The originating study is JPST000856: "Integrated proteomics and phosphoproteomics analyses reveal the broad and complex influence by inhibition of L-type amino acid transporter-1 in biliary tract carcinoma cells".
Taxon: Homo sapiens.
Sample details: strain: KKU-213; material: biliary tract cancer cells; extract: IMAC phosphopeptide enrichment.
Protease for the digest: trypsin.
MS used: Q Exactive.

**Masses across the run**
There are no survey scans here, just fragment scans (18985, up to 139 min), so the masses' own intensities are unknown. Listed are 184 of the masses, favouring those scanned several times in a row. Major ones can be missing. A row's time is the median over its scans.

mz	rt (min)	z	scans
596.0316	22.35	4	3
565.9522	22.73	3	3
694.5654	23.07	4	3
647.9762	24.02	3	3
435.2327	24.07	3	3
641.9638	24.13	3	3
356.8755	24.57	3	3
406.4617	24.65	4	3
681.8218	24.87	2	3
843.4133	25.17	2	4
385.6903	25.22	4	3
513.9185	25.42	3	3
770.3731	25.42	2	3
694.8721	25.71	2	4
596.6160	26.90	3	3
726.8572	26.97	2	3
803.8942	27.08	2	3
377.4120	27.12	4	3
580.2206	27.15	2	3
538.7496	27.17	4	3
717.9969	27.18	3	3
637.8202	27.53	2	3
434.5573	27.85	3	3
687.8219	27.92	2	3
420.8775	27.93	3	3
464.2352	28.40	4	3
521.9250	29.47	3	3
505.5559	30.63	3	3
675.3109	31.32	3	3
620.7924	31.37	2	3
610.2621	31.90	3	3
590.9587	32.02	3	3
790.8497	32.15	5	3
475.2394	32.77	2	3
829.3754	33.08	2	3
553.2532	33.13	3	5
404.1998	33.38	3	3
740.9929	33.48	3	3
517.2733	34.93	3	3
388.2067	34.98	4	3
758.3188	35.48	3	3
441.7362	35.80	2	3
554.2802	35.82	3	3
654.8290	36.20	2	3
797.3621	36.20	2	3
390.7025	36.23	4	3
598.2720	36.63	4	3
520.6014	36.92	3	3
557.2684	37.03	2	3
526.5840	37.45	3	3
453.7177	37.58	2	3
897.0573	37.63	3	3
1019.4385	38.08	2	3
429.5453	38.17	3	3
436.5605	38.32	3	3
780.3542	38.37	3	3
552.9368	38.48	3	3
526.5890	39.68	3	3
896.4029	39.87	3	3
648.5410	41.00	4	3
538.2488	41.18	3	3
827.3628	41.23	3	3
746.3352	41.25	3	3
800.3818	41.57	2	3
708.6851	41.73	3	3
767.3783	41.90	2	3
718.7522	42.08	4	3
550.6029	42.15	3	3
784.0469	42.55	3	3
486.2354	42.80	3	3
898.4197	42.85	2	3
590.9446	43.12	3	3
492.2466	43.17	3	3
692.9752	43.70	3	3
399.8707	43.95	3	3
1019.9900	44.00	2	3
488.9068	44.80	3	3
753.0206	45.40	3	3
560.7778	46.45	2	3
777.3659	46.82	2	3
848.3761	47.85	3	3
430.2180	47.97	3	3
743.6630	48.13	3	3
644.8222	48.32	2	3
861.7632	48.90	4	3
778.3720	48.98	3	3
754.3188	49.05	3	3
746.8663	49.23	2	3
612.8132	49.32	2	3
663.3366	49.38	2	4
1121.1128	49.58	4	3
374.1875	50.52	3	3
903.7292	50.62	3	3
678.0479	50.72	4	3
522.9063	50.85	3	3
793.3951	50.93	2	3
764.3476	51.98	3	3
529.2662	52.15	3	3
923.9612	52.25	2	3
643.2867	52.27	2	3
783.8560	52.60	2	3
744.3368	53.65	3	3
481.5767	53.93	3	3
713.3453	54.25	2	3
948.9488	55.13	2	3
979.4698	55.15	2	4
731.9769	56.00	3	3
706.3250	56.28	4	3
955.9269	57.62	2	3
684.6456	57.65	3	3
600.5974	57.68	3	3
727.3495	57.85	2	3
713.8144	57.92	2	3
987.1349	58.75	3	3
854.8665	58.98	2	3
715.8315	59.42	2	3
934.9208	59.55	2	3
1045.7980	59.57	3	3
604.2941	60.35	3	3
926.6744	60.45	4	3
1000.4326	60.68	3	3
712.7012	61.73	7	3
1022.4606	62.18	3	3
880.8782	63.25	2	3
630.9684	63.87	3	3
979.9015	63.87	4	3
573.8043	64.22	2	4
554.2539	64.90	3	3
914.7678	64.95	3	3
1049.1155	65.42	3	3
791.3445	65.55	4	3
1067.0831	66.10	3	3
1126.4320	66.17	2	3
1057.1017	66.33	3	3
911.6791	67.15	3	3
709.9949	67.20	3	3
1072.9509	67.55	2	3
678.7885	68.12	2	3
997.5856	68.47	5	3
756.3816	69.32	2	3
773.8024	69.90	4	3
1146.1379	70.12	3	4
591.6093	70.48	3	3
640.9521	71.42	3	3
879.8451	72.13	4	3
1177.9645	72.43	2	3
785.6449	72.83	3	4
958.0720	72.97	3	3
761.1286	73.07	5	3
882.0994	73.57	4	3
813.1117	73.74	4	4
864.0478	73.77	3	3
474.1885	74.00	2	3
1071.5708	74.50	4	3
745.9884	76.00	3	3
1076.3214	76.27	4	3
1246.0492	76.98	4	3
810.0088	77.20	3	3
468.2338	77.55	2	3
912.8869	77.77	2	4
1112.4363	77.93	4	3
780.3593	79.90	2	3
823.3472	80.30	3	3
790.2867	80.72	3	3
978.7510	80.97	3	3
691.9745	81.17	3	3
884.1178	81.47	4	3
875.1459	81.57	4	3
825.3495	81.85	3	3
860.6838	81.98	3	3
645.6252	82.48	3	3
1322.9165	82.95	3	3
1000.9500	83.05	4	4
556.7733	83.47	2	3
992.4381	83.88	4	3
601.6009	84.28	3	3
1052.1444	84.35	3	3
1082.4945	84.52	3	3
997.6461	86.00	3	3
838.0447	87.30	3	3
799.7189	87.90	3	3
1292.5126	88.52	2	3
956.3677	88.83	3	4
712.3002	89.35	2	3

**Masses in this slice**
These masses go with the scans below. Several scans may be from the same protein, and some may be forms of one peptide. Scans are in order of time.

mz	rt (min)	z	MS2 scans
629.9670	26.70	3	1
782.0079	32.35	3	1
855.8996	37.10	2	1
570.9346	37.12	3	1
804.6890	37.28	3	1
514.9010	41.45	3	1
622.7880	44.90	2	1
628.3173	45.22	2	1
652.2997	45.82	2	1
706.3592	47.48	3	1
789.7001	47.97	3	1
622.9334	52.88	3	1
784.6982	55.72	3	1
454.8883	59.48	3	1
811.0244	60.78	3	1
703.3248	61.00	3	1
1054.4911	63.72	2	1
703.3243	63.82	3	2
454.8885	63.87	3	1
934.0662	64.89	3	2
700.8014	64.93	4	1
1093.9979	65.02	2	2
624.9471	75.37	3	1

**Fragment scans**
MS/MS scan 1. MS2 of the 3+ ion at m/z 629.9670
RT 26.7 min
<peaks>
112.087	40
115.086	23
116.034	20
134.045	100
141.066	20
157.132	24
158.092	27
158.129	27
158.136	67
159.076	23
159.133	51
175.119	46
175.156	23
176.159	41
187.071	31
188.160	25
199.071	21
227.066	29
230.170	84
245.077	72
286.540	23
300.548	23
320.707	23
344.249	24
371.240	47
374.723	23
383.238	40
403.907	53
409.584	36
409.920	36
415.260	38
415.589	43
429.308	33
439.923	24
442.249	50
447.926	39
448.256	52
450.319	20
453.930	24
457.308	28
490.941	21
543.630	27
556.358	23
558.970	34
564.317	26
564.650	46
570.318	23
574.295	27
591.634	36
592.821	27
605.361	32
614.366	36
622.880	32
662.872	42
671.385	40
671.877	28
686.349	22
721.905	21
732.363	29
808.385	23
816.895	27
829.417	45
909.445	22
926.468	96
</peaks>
Peak annotations: no assignments
Sequence: unassigned

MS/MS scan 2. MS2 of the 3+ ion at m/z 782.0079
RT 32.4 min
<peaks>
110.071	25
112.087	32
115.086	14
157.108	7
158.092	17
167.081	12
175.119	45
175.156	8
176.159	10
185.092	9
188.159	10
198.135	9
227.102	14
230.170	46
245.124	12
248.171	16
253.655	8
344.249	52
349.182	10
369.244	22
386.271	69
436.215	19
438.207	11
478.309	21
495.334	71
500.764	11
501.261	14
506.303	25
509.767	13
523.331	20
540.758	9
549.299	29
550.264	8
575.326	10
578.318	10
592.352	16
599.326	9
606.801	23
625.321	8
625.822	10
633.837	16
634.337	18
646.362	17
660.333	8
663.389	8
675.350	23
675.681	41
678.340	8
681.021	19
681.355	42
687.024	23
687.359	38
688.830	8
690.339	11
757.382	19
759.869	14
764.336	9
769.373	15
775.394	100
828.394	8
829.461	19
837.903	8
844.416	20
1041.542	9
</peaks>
Peak annotations: no assignments
Sequence: no reliable match

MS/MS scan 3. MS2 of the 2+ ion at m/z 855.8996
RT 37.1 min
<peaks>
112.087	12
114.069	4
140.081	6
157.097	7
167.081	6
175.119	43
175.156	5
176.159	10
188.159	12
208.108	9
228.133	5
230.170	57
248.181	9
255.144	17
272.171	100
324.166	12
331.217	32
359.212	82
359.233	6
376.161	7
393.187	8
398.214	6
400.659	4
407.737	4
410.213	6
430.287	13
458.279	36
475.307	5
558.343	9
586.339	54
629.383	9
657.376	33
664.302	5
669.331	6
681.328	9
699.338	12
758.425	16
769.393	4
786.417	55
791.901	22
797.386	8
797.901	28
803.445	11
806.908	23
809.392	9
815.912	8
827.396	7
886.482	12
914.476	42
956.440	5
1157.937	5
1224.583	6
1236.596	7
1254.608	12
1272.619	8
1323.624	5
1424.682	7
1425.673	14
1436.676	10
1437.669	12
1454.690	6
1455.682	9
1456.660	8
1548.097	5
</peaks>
Peak annotations: 175.119 y(1); 272.171 y(2); 359.212 b(1); 458.279 b(2); 586.339 b(3); 657.376 b(4); 786.417 b(5); 914.476 b(6); 1272.619 b(10); 255.144 y(2)-17; 699.338 y(7)-98; 827.396 y(8)-98; 956.440 y(9)-98; 769.393 b(5)-17; 1254.608 b(10)-18; 331.217 a(1); 430.287 a(2); 558.343 a(3); 629.383 a(4); 758.425 a(5); 886.482 a(6); 806.908 precursor-98^2+; 228.133 int VQ; 112.087 immonium R-17; 230.170 cleaved tag
Sequence: (+229.16)-EVQAEQPSSSS(+79.97)PR (confidence 85%); or (+229.16)-EVQAEQPS(+79.97)SSSPR (confidence 5%)
Positional isomers that this scan does not fully resolve.
From: RNA-binding motif protein, X-linked 2 (RBMX2, Q9Y388)

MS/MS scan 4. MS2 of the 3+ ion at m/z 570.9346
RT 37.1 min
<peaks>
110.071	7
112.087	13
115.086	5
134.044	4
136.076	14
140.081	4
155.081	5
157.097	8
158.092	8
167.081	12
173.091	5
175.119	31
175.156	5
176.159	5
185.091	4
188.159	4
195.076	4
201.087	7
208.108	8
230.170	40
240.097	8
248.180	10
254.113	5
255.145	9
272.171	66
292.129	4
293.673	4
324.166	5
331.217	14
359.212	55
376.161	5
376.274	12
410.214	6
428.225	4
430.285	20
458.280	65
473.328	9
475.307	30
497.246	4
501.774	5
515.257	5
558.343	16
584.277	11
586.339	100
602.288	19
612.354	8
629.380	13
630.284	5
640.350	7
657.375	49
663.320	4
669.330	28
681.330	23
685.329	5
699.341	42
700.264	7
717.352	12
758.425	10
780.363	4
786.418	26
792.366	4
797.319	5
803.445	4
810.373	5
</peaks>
Same neutral mass as scan 3, in a different charge state and at about the same time. Shared peaks include that scan's b(1), b(2), b(3), b(4), b(5), y(1) and y(2).
Peak annotations: 175.119 y(1); 272.171 y(2); 700.264 y(6); 797.319 y(7); 359.212 b(1); 458.280 b(2); 586.339 b(3); 657.375 b(4); 786.418 b(5); 158.092 y(1)-17; 255.145 y(2)-17; 428.225 y(4)-98; 515.257 y(5)-98; 602.288 y(6)-98; 699.341 y(7)-98; 640.350 b(4)-17; 331.217 a(1); 430.285 a(2); 558.343 a(3); 629.380 a(4); 758.425 a(5); 157.097 int PS-28; 167.081 int PS-18; 173.091 int AE-28; 185.091 int PS; 201.087 int AE; 112.087 immonium R-17; 230.170 cleaved tag
Sequence: (+229.16)-EVQAEQPSSSS(+79.97)PR (confidence 85%); or (+229.16)-EVQAEQPSSS(+79.97)SPR (confidence 10%)
Positional isomers that this scan does not fully resolve.
From: RNA-binding motif protein, X-linked 2 (RBMX2, Q9Y388)

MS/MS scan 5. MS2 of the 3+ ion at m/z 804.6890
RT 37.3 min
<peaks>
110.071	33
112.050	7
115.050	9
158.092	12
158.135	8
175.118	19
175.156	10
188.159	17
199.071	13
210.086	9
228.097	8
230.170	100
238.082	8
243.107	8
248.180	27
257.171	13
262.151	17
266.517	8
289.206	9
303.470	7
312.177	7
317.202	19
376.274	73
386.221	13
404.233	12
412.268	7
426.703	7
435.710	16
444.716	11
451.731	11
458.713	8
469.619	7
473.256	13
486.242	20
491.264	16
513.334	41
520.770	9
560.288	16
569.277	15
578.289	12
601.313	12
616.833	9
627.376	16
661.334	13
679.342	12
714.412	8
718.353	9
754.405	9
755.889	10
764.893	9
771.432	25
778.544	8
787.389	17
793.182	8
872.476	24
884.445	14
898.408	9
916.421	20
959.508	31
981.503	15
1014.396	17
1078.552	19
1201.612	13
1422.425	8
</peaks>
Peak annotations: 376.274 y(1); 513.334 y(2); 257.171 y(2)^2+; 627.376 y(3); 714.412 y(4); 771.432 y(5); 386.221 y(5)^2+; 872.476 y(6); 959.508 y(7); 1201.612 y(10); 601.313 y(10)^2+; 317.202 b(1); 404.233 b(2); 491.264 b(3); 754.405 y(5)-17; 473.256 b(3)-18; 560.288 b(4)-18; 661.334 b(5)-98; 718.353 b(6)-98; 1014.396 b(8)-98; 289.206 a(1); 115.050 int GG; 243.107 int GGQ; 110.071 immonium H; 230.170 cleaved tag
Sequence: (+229.16)-SSSST(+79.97)GS(+79.97)EVGGQSTGSNHK(+229.16) (confidence 70%); or (+229.16)-SSSS(+79.97)TGS(+79.97)EVGGQSTGSNHK(+229.16) (confidence 25%)
Positional isomers that this scan does not fully resolve.
From: Trinucleotide repeat-containing gene 6B protein (TNRC6B, Q9UPQ9)

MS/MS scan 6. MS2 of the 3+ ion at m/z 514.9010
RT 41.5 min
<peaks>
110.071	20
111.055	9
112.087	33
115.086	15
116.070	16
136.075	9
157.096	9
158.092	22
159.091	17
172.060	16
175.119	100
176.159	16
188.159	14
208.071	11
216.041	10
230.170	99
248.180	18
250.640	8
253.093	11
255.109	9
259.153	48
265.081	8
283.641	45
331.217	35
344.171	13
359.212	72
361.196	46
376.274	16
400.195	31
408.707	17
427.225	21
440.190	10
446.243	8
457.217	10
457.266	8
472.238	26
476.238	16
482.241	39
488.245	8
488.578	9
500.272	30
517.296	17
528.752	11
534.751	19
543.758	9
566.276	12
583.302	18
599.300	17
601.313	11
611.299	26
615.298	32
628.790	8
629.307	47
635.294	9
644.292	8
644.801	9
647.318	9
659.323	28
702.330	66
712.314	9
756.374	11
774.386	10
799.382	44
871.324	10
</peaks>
Peak annotations: 175.119 y(1); 361.196 y(2); 517.296 y(3); 259.153 y(3)^2+; 408.707 y(6)^2+; 359.212 b(1); 446.243 b(2); 158.092 y(1)-17; 344.171 y(2)-17; 500.272 y(3)-17; 250.640 y(3)-17^2+; 615.298 y(4)-17; 702.330 y(5)-17; 799.382 y(6)-17; 400.195 y(6)-17^2+; 457.217 y(7)-17^2+; 543.758 y(9)-98^2+; 629.307 b(4)-98; 331.217 a(1); 482.241 precursor-98^3+; 112.087 immonium R-17; 159.091 immonium W; 230.170 cleaved tag
Sequence: (+229.16)-ESS(+79.97)NPSDRWR (confidence 98%)
From: RNA-binding motif protein, X-linked 2 (RBMX2, Q9Y388)

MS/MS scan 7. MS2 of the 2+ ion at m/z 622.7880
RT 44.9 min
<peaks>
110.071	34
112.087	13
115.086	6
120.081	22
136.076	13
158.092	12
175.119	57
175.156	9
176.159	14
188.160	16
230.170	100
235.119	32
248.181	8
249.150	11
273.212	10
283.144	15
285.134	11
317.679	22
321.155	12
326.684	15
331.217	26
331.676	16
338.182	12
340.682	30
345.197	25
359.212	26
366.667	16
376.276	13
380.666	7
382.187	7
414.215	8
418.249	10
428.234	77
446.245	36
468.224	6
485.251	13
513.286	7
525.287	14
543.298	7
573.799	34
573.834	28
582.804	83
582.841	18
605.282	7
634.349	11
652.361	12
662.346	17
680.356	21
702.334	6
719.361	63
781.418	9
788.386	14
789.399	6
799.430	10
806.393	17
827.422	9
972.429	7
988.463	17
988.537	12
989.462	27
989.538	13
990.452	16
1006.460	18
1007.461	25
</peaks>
Peak annotations: 175.119 y(1); 338.182 y(2); 485.251 y(3); 719.361 y(5); 359.212 b(1); 380.666 b(4)^2+; 158.092 y(1)-17; 321.155 y(2)-17; 468.224 y(3)-17; 605.282 y(4)-17; 702.334 y(5)-17; 788.386 y(6)-98; 428.234 b(2)-98; 525.287 b(3)-98; 662.346 b(4)-98; 331.676 b(4)-98^2+; 331.217 a(1); 573.799 precursor-98^2+; 382.187 int PHF; 110.071 immonium H; 112.087 immonium R-17; 120.081 immonium F; 136.076 immonium Y; 230.170 cleaved tag
Sequence: (+229.16)-ES(+79.97)PHFYR (confidence 99%)
From: Junctophilin-1 (JPH1, Q9HDC5)

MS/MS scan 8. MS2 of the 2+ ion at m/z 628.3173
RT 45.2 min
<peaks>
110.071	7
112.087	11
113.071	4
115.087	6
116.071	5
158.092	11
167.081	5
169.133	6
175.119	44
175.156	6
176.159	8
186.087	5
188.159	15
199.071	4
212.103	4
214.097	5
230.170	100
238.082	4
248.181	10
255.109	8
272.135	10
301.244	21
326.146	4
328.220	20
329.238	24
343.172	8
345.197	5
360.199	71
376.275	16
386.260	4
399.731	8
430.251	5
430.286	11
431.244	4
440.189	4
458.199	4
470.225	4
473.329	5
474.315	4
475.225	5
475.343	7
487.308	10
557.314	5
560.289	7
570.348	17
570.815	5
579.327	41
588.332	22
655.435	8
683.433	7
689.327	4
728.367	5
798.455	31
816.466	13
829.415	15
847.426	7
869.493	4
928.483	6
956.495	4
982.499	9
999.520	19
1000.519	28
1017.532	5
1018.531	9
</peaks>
Peak annotations: 175.119 y(1); 360.199 y(3); 475.225 y(4); 329.238 b(1); 430.286 b(2); 487.308 b(3); 158.092 y(1)-17; 272.135 y(2)-17; 343.172 y(3)-17; 458.199 y(4)-17; 728.367 y(7)-98; 829.415 y(8)-98; 570.348 b(4)-98; 683.433 b(5)-98; 798.455 b(6)-98; 869.493 b(7)-98; 301.244 a(1); 579.327 precursor-98^2+; 186.087 int AN; 112.087 immonium R-17; 230.170 cleaved tag
Sequence: (+229.16)-VTGT(+79.97)LDANR (confidence 99%)
From: Fascin (FSCN1, Q16658)

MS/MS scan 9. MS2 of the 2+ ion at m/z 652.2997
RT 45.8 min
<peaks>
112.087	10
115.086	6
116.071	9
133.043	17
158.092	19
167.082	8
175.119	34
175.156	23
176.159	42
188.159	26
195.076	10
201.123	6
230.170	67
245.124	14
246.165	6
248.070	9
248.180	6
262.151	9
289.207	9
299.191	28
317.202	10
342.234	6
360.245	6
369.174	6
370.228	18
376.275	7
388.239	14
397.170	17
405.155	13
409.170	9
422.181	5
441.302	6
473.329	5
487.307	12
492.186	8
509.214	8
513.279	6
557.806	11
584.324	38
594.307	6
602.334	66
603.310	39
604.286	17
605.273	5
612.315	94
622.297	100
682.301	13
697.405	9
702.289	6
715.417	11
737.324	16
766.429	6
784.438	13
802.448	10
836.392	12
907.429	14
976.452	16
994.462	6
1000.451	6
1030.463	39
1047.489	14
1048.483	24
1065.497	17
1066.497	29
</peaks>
Peak annotations: 175.119 y(1); 262.151 y(2); 422.181 y(3); 509.214 y(4); 622.297 y(5); 737.324 y(6); 836.392 y(7); 907.429 y(8); 397.170 b(1); 682.301 b(4); 158.092 y(1)-17; 245.124 y(2)-17; 405.155 y(3)-17; 492.186 y(4)-17; 604.286 y(5)-18; 605.273 y(5)-17; 370.228 b(2)-98; 584.324 b(4)-98; 697.405 b(5)-98; 784.438 b(6)-98; 369.174 a(1); 603.310 precursor-98^2+; 112.087 immonium R-17; 133.043 immonium C(cam); 230.170 cleaved tag
Sequence: (+229.16)-S(+79.97)AVDLSC(+57.02)SR (confidence 99%)
From: Plakophilin-3 (PKP3, Q9Y446)

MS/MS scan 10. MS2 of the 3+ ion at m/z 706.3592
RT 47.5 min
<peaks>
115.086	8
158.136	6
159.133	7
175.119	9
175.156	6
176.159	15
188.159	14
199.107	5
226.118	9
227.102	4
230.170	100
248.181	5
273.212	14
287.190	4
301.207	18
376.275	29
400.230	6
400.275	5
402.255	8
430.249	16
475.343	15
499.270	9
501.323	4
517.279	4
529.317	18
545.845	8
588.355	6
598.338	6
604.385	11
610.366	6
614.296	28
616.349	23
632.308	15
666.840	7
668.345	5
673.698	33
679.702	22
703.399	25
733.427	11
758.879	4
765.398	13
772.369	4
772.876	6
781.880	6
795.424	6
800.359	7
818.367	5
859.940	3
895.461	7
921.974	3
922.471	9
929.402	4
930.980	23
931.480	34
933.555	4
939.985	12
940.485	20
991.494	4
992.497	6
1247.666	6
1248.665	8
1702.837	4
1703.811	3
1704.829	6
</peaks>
Peak annotations: 376.275 y(1); 475.343 y(2); 604.385 y(3); 733.427 y(4); 545.845 y(5)^2+; 610.366 y(6)^2+; 703.399 y(8)^2+; 301.207 b(1); 430.249 b(2); 795.424 y(10)-98^2+; 859.940 y(11)-98^2+; 499.270 b(3)-98; 614.296 b(4)-98; 800.359 b(6)-98; 929.402 b(7)-98; 772.876 b(10)-98^2+; 273.212 a(1); 402.255 a(2); 673.698 precursor-98^3+; 598.338 int EEK(+229.16)-18; 616.349 int EEK(+229.16); 230.170 cleaved tag
Sequence: (+229.16)-AES(+79.97)DGEEK(+229.16)EEVK(+229.16) (confidence 99%)
From: Small subunit processome component 20 homolog (UTP20, O75691)

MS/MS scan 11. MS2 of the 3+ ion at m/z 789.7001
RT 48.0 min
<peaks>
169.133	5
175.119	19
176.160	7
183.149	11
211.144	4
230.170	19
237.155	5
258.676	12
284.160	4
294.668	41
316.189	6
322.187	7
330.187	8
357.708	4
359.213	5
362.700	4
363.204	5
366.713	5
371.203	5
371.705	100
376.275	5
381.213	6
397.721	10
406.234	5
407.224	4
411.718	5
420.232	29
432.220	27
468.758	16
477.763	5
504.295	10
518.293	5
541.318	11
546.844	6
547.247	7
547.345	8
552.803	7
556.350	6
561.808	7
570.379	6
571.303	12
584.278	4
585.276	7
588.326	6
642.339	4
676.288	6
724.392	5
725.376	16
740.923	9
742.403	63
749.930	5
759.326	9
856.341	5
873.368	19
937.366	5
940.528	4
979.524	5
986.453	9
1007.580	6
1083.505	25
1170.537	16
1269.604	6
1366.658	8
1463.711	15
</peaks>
Peak annotations: 175.119 y(1); 432.220 y(3); 547.247 y(4); 676.288 y(5); 937.366 y(7); 237.155 b(2)^2+; 588.326 b(3); 294.668 b(3)^2+; 330.187 b(4)^2+; 759.326 y(6)-64; 873.368 y(7)-64; 986.453 y(8)-64; 1083.505 y(9)-64; 1170.537 y(10)-64; 1269.604 y(11)-64; 1366.658 y(12)-64; 1463.711 y(13)-64; 571.303 b(3)-17; 642.339 b(4)-17; 742.403 b(5)-98; 371.705 b(5)-98^2+; 420.232 b(6)-98^2+; 468.758 b(7)-98^2+; 518.293 b(8)-98^2+; 561.808 b(9)-98^2+; 183.149 int PI-28; 211.144 int PI; 284.160 int PVS; 381.213 int PPVS; 230.170 cleaved tag
Sequence: (+229.16)-SRDAT(+79.97)PPVSPINM(+15.99)EDQER (confidence 99%)
From: Transcription factor JunB (JUNB, P17275)

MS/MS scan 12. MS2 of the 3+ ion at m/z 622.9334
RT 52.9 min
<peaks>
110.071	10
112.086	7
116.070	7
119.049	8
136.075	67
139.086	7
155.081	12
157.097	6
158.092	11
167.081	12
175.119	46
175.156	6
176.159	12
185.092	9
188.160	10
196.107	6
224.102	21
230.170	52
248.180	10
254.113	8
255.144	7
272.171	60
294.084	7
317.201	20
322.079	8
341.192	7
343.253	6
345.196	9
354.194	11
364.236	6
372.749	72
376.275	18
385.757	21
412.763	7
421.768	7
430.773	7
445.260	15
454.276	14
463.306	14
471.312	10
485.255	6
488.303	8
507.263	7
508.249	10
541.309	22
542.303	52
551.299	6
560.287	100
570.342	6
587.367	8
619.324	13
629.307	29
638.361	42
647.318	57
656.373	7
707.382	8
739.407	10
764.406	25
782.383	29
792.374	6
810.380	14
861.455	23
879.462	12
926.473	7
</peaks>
Peak annotations: 175.119 y(1); 272.171 y(2); 317.201 b(1); 445.260 b(2); 560.287 b(3); 647.318 b(4); 810.380 b(5); 158.092 y(1)-17; 255.144 y(2)-17; 341.192 y(3)-98; 454.276 y(4)-98; 541.309 y(5)-98; 638.361 y(6)-98; 629.307 b(4)-18; 792.374 b(5)-18; 619.324 a(4); 782.383 a(5); 155.081 int PG; 157.097 int PS-28; 167.081 int PS-18; 185.092 int PS; 322.079 int PGS(+79.97); 112.086 immonium R-17; 136.075 immonium Y; 230.170 cleaved tag
Sequence: (+229.16)-SQDSYPGS(+79.97)PSLS(+79.97)PR (confidence 98%)
From: Ran-binding protein 10 (RANBP10, Q6VN20)

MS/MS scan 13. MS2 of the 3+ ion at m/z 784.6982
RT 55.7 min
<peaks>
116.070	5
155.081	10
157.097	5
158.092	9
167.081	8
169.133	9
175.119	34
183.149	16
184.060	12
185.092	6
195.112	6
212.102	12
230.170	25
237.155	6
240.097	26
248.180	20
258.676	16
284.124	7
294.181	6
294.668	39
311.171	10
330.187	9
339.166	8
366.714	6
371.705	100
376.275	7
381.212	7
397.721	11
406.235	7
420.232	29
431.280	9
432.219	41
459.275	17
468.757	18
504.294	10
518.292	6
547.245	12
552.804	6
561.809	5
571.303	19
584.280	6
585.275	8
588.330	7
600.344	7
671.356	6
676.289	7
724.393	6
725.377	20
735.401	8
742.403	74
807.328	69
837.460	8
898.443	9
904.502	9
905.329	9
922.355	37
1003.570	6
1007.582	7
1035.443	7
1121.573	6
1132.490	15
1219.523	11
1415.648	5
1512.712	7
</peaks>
Against scan 11, this peptide measures about 15.01 Da lighter. The peaks in common include scan 11's b(2)^2+, b(3), b(3)^2+, b(4)^2+, y(1), y(3), y(4) and y(5). Shifted by that mass: that scan's y(7) to 922.355.
Peak annotations: 175.119 y(1); 432.219 y(3); 547.245 y(4); 676.289 y(5); 807.328 y(6); 922.355 y(7); 1035.443 y(8); 1132.490 y(9); 237.155 b(2)^2+; 588.330 b(3); 294.668 b(3)^2+; 330.187 b(4)^2+; 158.092 y(1)-17; 905.329 y(7)-17; 571.303 b(3)-17; 742.403 b(5)-18; 371.705 b(5)-18^2+; 420.232 b(6)-18^2+; 468.757 b(7)-18^2+; 518.292 b(8)-18^2+; 561.809 b(9)-98^2+; 724.393 b(12)-98^2+; 195.112 int PP; 294.181 int PPV; 230.170 cleaved tag
Sequence: (+229.16)-SRDATPPVS(+79.97)PIN(+0.98)MEDQER (confidence 80%); or (+229.16)-SRDAT(+79.97)PPVSPINMEDQER with an M+1 precursor (confidence 5%)
From: Transcription factor JunB (JUNB, P17275)

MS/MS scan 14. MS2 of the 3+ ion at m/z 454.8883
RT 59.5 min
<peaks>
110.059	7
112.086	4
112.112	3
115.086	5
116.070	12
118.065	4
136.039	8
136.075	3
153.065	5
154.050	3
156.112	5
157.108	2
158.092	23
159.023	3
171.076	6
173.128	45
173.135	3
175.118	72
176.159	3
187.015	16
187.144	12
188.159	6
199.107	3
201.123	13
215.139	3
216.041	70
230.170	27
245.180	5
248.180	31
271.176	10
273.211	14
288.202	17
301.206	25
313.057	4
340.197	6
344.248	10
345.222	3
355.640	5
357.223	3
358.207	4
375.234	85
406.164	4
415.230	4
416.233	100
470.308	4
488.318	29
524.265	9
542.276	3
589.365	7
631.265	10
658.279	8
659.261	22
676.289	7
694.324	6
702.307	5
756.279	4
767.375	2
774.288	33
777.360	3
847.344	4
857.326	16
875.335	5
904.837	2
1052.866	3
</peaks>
Peak annotations: 175.118 y(1); 288.202 y(2); 375.234 y(3); 488.318 y(4); 589.365 y(5); 301.206 b(1); 416.233 b(2); 659.261 b(3); 774.288 b(4); 875.335 b(5); 157.108 y(1)-18; 158.092 y(1)-17; 271.176 y(2)-17; 357.223 y(3)-18; 358.207 y(3)-17; 470.308 y(4)-18; 756.279 b(4)-18; 857.326 b(5)-18; 273.211 a(1); 631.265 a(3); 847.344 a(5); 173.128 int LS-28; 187.144 int TL-28; 201.123 int LS; 215.139 int TL; 112.086 immonium R-17; 136.075 immonium Y; 216.041 immonium Y(ph); 230.170 cleaved tag
Sequence: (+229.16)-ADY(+79.97)DTLSLR (confidence 99%)
From: Plakophilin-3 (PKP3, Q9Y446)

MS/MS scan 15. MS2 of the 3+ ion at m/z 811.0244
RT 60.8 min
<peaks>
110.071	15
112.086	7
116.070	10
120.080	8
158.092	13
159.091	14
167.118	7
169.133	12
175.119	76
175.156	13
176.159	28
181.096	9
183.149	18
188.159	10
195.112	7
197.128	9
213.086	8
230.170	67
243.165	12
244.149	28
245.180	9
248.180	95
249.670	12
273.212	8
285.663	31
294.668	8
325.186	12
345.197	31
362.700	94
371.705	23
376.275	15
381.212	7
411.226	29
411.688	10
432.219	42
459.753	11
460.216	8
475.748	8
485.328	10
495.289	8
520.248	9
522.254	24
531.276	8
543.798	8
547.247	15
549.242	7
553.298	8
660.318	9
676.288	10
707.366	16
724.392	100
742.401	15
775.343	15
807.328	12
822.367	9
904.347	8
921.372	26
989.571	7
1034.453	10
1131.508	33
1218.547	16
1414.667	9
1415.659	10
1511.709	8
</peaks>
Relative to scan 11, the neutral mass is about 63.97 Da heavier. The peaks in common include that scan's y(1), y(3), y(4) and y(5).
Peak annotations: 175.119 y(1); 432.219 y(3); 547.247 y(4); 676.288 y(5); 807.328 y(6); 921.372 y(7); 1034.453 y(8); 1131.508 y(9); 1218.547 y(10); 1414.667 y(12); 1511.709 y(13); 158.092 y(1)-17; 904.347 y(7)-17; 285.663 b(3)-98^2+; 822.367 b(5)-98; 411.688 b(5)-98^2+; 460.216 b(6)-98^2+; 325.186 int PIN; 381.212 int PPVS; 112.086 immonium R-17; 230.170 cleaved tag; 1415.659 y(12) isotope
Sequence: (+229.16)-S(+79.97)RDAT(+79.97)PPVSPINMEDQER (confidence 98%)
From: Transcription factor JunB (JUNB, P17275)

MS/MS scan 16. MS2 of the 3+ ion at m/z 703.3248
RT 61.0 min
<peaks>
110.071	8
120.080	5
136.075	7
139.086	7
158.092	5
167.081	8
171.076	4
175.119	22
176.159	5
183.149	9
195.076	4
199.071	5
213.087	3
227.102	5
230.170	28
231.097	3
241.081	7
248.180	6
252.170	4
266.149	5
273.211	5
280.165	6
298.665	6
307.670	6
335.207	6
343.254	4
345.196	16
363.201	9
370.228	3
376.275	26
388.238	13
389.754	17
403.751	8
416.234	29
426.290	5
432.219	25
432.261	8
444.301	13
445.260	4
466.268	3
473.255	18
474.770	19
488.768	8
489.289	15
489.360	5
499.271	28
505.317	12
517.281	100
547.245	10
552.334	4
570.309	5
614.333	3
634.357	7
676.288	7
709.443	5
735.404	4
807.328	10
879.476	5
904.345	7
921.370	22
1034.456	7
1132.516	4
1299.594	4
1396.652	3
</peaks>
Relative to scan 15, this peptide measures about 323.10 Da lighter. Recurring here: that scan's y(1), y(3), y(4), y(5), y(6), y(7) and y(8).
Peak annotations: 175.119 y(1); 432.219 y(3); 547.245 y(4); 676.288 y(5); 807.328 y(6); 921.370 y(7); 1034.456 y(8); 345.196 b(1); 416.234 b(2); 517.281 b(3); 614.333 b(4); 158.092 y(1)-17; 904.345 y(7)-17; 1299.594 y(11)-98; 1396.652 y(12)-98; 499.271 b(3)-18; 879.476 b(7)-98; 388.238 a(2); 489.289 a(3); 230.170 cleaved tag
Sequence: (+229.16)-DATPPVS(+79.97)PINMEDQER (confidence 99%)
From: Transcription factor JunB (JUNB, P17275)

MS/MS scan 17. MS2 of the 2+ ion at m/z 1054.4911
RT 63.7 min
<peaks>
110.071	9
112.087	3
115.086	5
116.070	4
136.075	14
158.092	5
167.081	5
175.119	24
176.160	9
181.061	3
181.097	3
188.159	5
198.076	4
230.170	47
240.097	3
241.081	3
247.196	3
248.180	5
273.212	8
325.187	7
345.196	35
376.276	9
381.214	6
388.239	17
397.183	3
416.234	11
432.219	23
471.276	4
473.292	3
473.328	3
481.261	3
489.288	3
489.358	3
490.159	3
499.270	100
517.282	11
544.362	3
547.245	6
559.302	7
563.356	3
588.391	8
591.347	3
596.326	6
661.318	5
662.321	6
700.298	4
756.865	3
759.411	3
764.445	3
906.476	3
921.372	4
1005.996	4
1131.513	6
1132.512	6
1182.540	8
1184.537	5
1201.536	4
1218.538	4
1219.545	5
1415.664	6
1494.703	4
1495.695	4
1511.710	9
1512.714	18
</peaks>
The same neutral mass as scan 16, in a different charge state, but 3 min later. A modification may sit on another residue here, which would move the fragments between the two sites. Shared peaks include scan 16's b(1), b(2), y(1), y(3), y(4) and y(7).
Peak annotations: 175.119 y(1); 432.219 y(3); 547.245 y(4); 921.372 y(7); 1131.513 y(9); 1218.538 y(10); 1511.710 y(13); 345.196 b(1); 416.234 b(2); 158.092 y(1)-17; 499.270 b(3)-98; 596.326 b(4)-98; 388.239 a(2); 325.187 int PIN; 381.214 int PPVS; 490.159 int NMED; 591.347 int PPVSPI; 700.298 int PINMED; 112.087 immonium R-17; 230.170 cleaved tag; 1132.512 y(9) isotope; 1219.545 y(10) isotope
Sequence: (+229.16)-DAT(+79.97)PPVSPINMEDQER (confidence 98%)
From: Transcription factor JunB (JUNB, P17275)

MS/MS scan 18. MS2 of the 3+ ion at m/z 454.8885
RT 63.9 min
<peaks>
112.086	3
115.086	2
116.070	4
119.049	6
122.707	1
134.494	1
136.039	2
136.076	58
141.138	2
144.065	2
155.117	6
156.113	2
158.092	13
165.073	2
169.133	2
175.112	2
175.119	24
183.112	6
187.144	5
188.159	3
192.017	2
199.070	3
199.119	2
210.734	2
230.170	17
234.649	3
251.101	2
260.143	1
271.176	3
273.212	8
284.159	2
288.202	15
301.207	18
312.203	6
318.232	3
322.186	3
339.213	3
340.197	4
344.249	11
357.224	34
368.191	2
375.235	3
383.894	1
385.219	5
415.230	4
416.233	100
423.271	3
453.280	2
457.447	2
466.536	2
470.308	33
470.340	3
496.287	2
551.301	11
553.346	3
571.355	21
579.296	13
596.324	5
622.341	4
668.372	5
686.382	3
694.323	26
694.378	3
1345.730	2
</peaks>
The same precursor as scan 14, but 4 min later. A modification may sit on another residue here, which would move the fragments between the two sites. Shared peaks include scan 14's b(1), b(2), y(1) and y(2).
Peak annotations: 175.119 y(1); 288.202 y(2); 301.207 b(1); 416.233 b(2); 579.296 b(3); 694.323 b(4); 158.092 y(1)-17; 271.176 y(2)-17; 357.224 y(3)-98; 470.308 y(4)-98; 571.355 y(5)-98; 686.382 y(6)-98; 273.212 a(1); 551.301 a(3); 112.086 immonium R-17; 136.076 immonium Y; 230.170 cleaved tag
Sequence: (+229.16)-ADYDTLS(+79.97)LR (confidence 95%)
From: Plakophilin-3 (PKP3, Q9Y446)

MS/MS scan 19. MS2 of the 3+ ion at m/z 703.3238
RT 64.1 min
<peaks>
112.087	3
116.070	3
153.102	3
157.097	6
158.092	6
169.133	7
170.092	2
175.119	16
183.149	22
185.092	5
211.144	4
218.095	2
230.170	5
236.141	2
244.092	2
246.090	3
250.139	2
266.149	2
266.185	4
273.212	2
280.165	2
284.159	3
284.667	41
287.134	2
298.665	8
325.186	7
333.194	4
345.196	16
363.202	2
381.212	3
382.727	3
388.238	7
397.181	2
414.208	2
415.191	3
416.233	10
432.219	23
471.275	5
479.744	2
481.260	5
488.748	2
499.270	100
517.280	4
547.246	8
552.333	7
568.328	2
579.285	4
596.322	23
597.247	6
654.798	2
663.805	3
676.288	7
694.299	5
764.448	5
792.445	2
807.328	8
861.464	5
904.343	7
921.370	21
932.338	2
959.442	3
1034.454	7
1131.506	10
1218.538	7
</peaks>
Same precursor as scan 16, but 3 min later. A modification may sit on another residue here, which would move the fragments between the two sites. Shared peaks include that scan's b(2), y(1), y(3), y(4), y(5), y(6), y(7) and y(8).
Peak annotations: 175.119 y(1); 432.219 y(3); 547.246 y(4); 676.288 y(5); 807.328 y(6); 921.370 y(7); 1034.454 y(8); 1131.506 y(9); 1218.538 y(10); 345.196 b(1); 416.233 b(2); 597.247 b(3); 694.299 b(4); 158.092 y(1)-17; 287.134 y(2)-17; 414.208 y(3)-18; 415.191 y(3)-17; 904.343 y(7)-17; 499.270 b(3)-98; 596.322 b(4)-98; 792.445 b(6)-98; 959.442 b(7)-18; 388.238 a(2); 157.097 int SP-28; 183.149 int PI-28; 185.092 int SP; 211.144 int PI; 218.095 int NM-28; 244.092 int DQ; 246.090 int NM; 266.149 int PVS-18; 284.159 int PVS; 325.186 int PIN; 381.212 int PPVS; 112.087 immonium R-17; 230.170 cleaved tag
Sequence: (+229.16)-DAT(+79.97)PPVSPINMEDQER (confidence 99%)
From: Transcription factor JunB (JUNB, P17275)

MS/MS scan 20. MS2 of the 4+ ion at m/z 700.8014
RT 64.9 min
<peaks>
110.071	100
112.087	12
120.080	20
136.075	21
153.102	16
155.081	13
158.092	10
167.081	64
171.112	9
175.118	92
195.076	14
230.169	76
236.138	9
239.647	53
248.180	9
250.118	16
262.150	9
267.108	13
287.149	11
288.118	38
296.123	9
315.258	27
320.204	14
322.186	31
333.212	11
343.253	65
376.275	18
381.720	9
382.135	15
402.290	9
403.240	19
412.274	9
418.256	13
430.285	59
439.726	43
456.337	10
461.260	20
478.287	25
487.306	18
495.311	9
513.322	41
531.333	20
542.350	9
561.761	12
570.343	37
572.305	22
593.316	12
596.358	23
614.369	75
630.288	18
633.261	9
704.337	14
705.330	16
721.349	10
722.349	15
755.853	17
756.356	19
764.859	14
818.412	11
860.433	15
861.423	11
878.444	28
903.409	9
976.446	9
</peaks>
Peak annotations: 175.118 y(1); 478.287 y(3); 239.647 y(3)^2+; 593.316 y(4); 722.349 y(5); 878.444 y(7); 439.726 y(7)^2+; 561.761 y(9)^2+; 630.288 y(10)^2+; 343.253 b(1); 430.285 b(2); 531.333 b(3); 158.092 y(1)-17; 461.260 y(3)-17; 705.330 y(5)-17; 860.433 y(7)-18; 861.423 y(7)-17; 976.446 y(8)-17; 721.349 y(12)-98^2+; 764.859 y(13)-98^2+; 412.274 b(2)-18; 513.322 b(3)-18; 614.369 b(4)-98; 315.258 a(1); 402.290 a(2); 267.108 int HE; 382.135 int HED; 110.071 immonium H; 112.087 immonium R-17; 120.080 immonium F; 230.169 cleaved tag
Sequence: (+229.16)-LSTT(+79.97)PS(+79.97)PTSS(+79.97)LHEDGVEDFRR (confidence 55%); or (+229.16)-LSTT(+79.97)PS(+79.97)PTS(+79.97)SLHEDGVEDFRR (confidence 20%); or (+229.16)-LSTT(+79.97)PSPT(+79.97)SS(+79.97)LHEDGVEDFRR (confidence 10%)
Positional isomers that this scan does not fully resolve.
From: TOX high mobility group box family member 4 (TOX4, O94842)

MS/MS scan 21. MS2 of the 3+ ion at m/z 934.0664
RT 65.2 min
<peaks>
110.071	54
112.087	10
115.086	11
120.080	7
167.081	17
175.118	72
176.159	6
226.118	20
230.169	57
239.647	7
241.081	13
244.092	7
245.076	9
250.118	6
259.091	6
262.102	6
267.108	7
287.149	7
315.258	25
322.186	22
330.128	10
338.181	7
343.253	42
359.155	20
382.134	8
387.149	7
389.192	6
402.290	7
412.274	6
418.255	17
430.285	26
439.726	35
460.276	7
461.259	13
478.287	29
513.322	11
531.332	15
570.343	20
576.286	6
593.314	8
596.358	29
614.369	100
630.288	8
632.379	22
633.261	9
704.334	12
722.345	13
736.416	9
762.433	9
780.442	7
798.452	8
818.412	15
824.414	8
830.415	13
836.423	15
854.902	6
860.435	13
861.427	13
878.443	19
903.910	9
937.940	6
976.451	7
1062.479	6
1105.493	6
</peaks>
Peak annotations: 175.118 y(1); 478.287 y(3); 239.647 y(3)^2+; 593.314 y(4); 878.443 y(7); 439.726 y(7)^2+; 630.288 y(10)^2+; 343.253 b(1); 430.285 b(2); 531.332 b(3); 632.379 b(4); 460.276 y(3)-18; 461.259 y(3)-17; 576.286 y(4)-17; 860.435 y(7)-18; 976.451 y(8)-17; 1105.493 y(9)-17; 412.274 b(2)-18; 513.322 b(3)-18; 614.369 b(4)-18; 798.452 b(6)-98; 315.258 a(1); 402.290 a(2); 245.076 int ED; 267.108 int HE; 382.134 int HED; 110.071 immonium H; 112.087 immonium R-17; 120.080 immonium F; 230.169 cleaved tag
Sequence: (+229.16)-LSTTPS(+79.97)PTS(+79.97)S(+79.97)LHEDGVEDFRR (confidence 35%); or (+229.16)-LSTTPS(+79.97)PT(+79.97)S(+79.97)SLHEDGVEDFRR (confidence 30%); or (+229.16)-LSTTPS(+79.97)PT(+79.97)SS(+79.97)LHEDGVEDFRR (confidence 25%)
Positional isomers that this scan does not fully resolve.
From: TOX high mobility group box family member 4 (TOX4, O94842)

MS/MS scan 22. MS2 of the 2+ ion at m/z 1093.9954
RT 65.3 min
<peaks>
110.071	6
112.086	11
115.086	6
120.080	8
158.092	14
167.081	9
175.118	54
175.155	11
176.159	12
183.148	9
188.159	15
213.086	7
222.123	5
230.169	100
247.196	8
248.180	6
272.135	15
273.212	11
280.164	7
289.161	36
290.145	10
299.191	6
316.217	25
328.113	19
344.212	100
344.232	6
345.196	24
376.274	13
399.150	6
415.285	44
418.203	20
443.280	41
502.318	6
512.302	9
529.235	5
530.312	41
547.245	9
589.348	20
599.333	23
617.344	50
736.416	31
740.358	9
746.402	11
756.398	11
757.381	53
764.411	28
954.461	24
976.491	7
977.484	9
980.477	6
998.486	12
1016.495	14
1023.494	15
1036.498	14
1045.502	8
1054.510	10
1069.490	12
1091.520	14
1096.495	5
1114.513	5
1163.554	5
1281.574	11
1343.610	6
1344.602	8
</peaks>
Peak annotations: no assignments
Sequence: not identified

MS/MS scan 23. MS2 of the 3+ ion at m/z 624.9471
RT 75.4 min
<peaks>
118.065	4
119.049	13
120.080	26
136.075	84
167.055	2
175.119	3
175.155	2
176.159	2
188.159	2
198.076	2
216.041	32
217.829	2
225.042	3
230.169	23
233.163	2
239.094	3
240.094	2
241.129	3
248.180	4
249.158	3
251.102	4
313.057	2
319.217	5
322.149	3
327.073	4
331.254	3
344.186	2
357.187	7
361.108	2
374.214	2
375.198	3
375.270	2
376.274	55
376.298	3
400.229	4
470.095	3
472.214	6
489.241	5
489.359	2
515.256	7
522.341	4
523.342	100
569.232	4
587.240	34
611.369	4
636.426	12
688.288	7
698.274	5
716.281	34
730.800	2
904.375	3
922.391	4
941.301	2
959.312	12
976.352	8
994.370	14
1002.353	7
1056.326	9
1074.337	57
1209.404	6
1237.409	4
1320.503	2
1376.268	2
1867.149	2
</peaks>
Peak annotations: 376.274 y(1); 523.342 y(2); 636.426 y(3); 357.187 b(3); 472.214 b(4); 587.240 b(5); 716.281 b(6); 959.312 b(7); 1074.337 b(8); 1237.409 b(9); 569.232 b(5)-18; 698.274 b(6)-18; 941.301 b(7)-18; 1056.326 b(8)-18; 688.288 a(6); 1209.404 a(9); 120.080 immonium F; 136.075 immonium Y; 216.041 immonium Y(ph); 230.169 cleaved tag
Sequence: (+42.01)-GTRDDEY(+79.97)DYLFK(+229.16) (confidence 99%)
From: Ras-related protein Rab-11B (RAB11B, Q15907) (or a close relative)

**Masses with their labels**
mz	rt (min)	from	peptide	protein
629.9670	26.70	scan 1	unknown	-
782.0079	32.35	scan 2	unknown	-
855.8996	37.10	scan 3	(+229.16)-EVQAEQPSSSS(+79.97)PR (site uncertain)	RBMX2
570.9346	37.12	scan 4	(+229.16)-EVQAEQPSSSS(+79.97)PR (site uncertain)	RBMX2
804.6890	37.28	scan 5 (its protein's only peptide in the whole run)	(+229.16)-SSSST(+79.97)GS(+79.97)EVGGQSTGSNHK(+229.16) (site uncertain)	TNRC6B (rests on one peptide)
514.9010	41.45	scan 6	(+229.16)-ESS(+79.97)NPSDRWR	RBMX2
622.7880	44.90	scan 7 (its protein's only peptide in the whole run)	(+229.16)-ES(+79.97)PHFYR	JPH1 (rests on one peptide)
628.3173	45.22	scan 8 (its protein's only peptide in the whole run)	(+229.16)-VTGT(+79.97)LDANR	FSCN1 (rests on one peptide)
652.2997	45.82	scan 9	(+229.16)-S(+79.97)AVDLSC(+57.02)SR	PKP3
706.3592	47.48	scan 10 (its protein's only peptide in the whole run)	(+229.16)-AES(+79.97)DGEEK(+229.16)EEVK(+229.16)	UTP20 (rests on one peptide)
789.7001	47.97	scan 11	(+229.16)-SRDAT(+79.97)PPVSPINM(+15.99)EDQER	JUNB
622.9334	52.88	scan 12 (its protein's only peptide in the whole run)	(+229.16)-SQDSYPGS(+79.97)PSLS(+79.97)PR	RANBP10 (rests on one peptide)
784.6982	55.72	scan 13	(+229.16)-SRDATPPVS(+79.97)PIN(+0.98)MEDQER (modification uncertain)	JUNB
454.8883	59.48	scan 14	(+229.16)-ADY(+79.97)DTLSLR	PKP3
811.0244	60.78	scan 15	(+229.16)-S(+79.97)RDAT(+79.97)PPVSPINMEDQER	JUNB
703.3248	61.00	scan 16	(+229.16)-DATPPVS(+79.97)PINMEDQER	JUNB
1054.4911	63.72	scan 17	(+229.16)-DAT(+79.97)PPVSPINMEDQER	JUNB
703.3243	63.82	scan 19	(+229.16)-DAT(+79.97)PPVSPINMEDQER	JUNB
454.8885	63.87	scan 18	(+229.16)-ADYDTLS(+79.97)LR	PKP3
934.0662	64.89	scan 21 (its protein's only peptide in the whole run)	(+229.16)-LSTTPS(+79.97)PTS(+79.97)S(+79.97)LHEDGVEDFRR (site uncertain)	TOX4 (rests on one peptide)
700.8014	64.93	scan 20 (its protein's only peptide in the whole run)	(+229.16)-LSTT(+79.97)PS(+79.97)PTSS(+79.97)LHEDGVEDFRR (site uncertain)	TOX4 (rests on one peptide)
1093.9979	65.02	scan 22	unknown	-
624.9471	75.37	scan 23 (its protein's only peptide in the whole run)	(+42.01)-GTRDDEY(+79.97)DYLFK(+229.16)	RAB11B (or a close relative) (rests on one peptide)

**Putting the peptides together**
- Scans 3, 4 and 6: 2 peptides of RNA-binding motif protein, X-linked 2 (RBMX2, Q9Y388). These scans cover residues 178-190 and 312-321 of its 322 residues.
- Scans 9, 14 and 18: 2 peptides of Plakophilin-3 (PKP3, Q9Y446). These scans cover residues 123-131 and 174-182 of its 797 residues.
- Scans 11, 13, 15, 16, 17 and 19: 2 peptides of Transcription factor JunB (JUNB, P17275). These scans cover residues 251-268 of its 347 residues.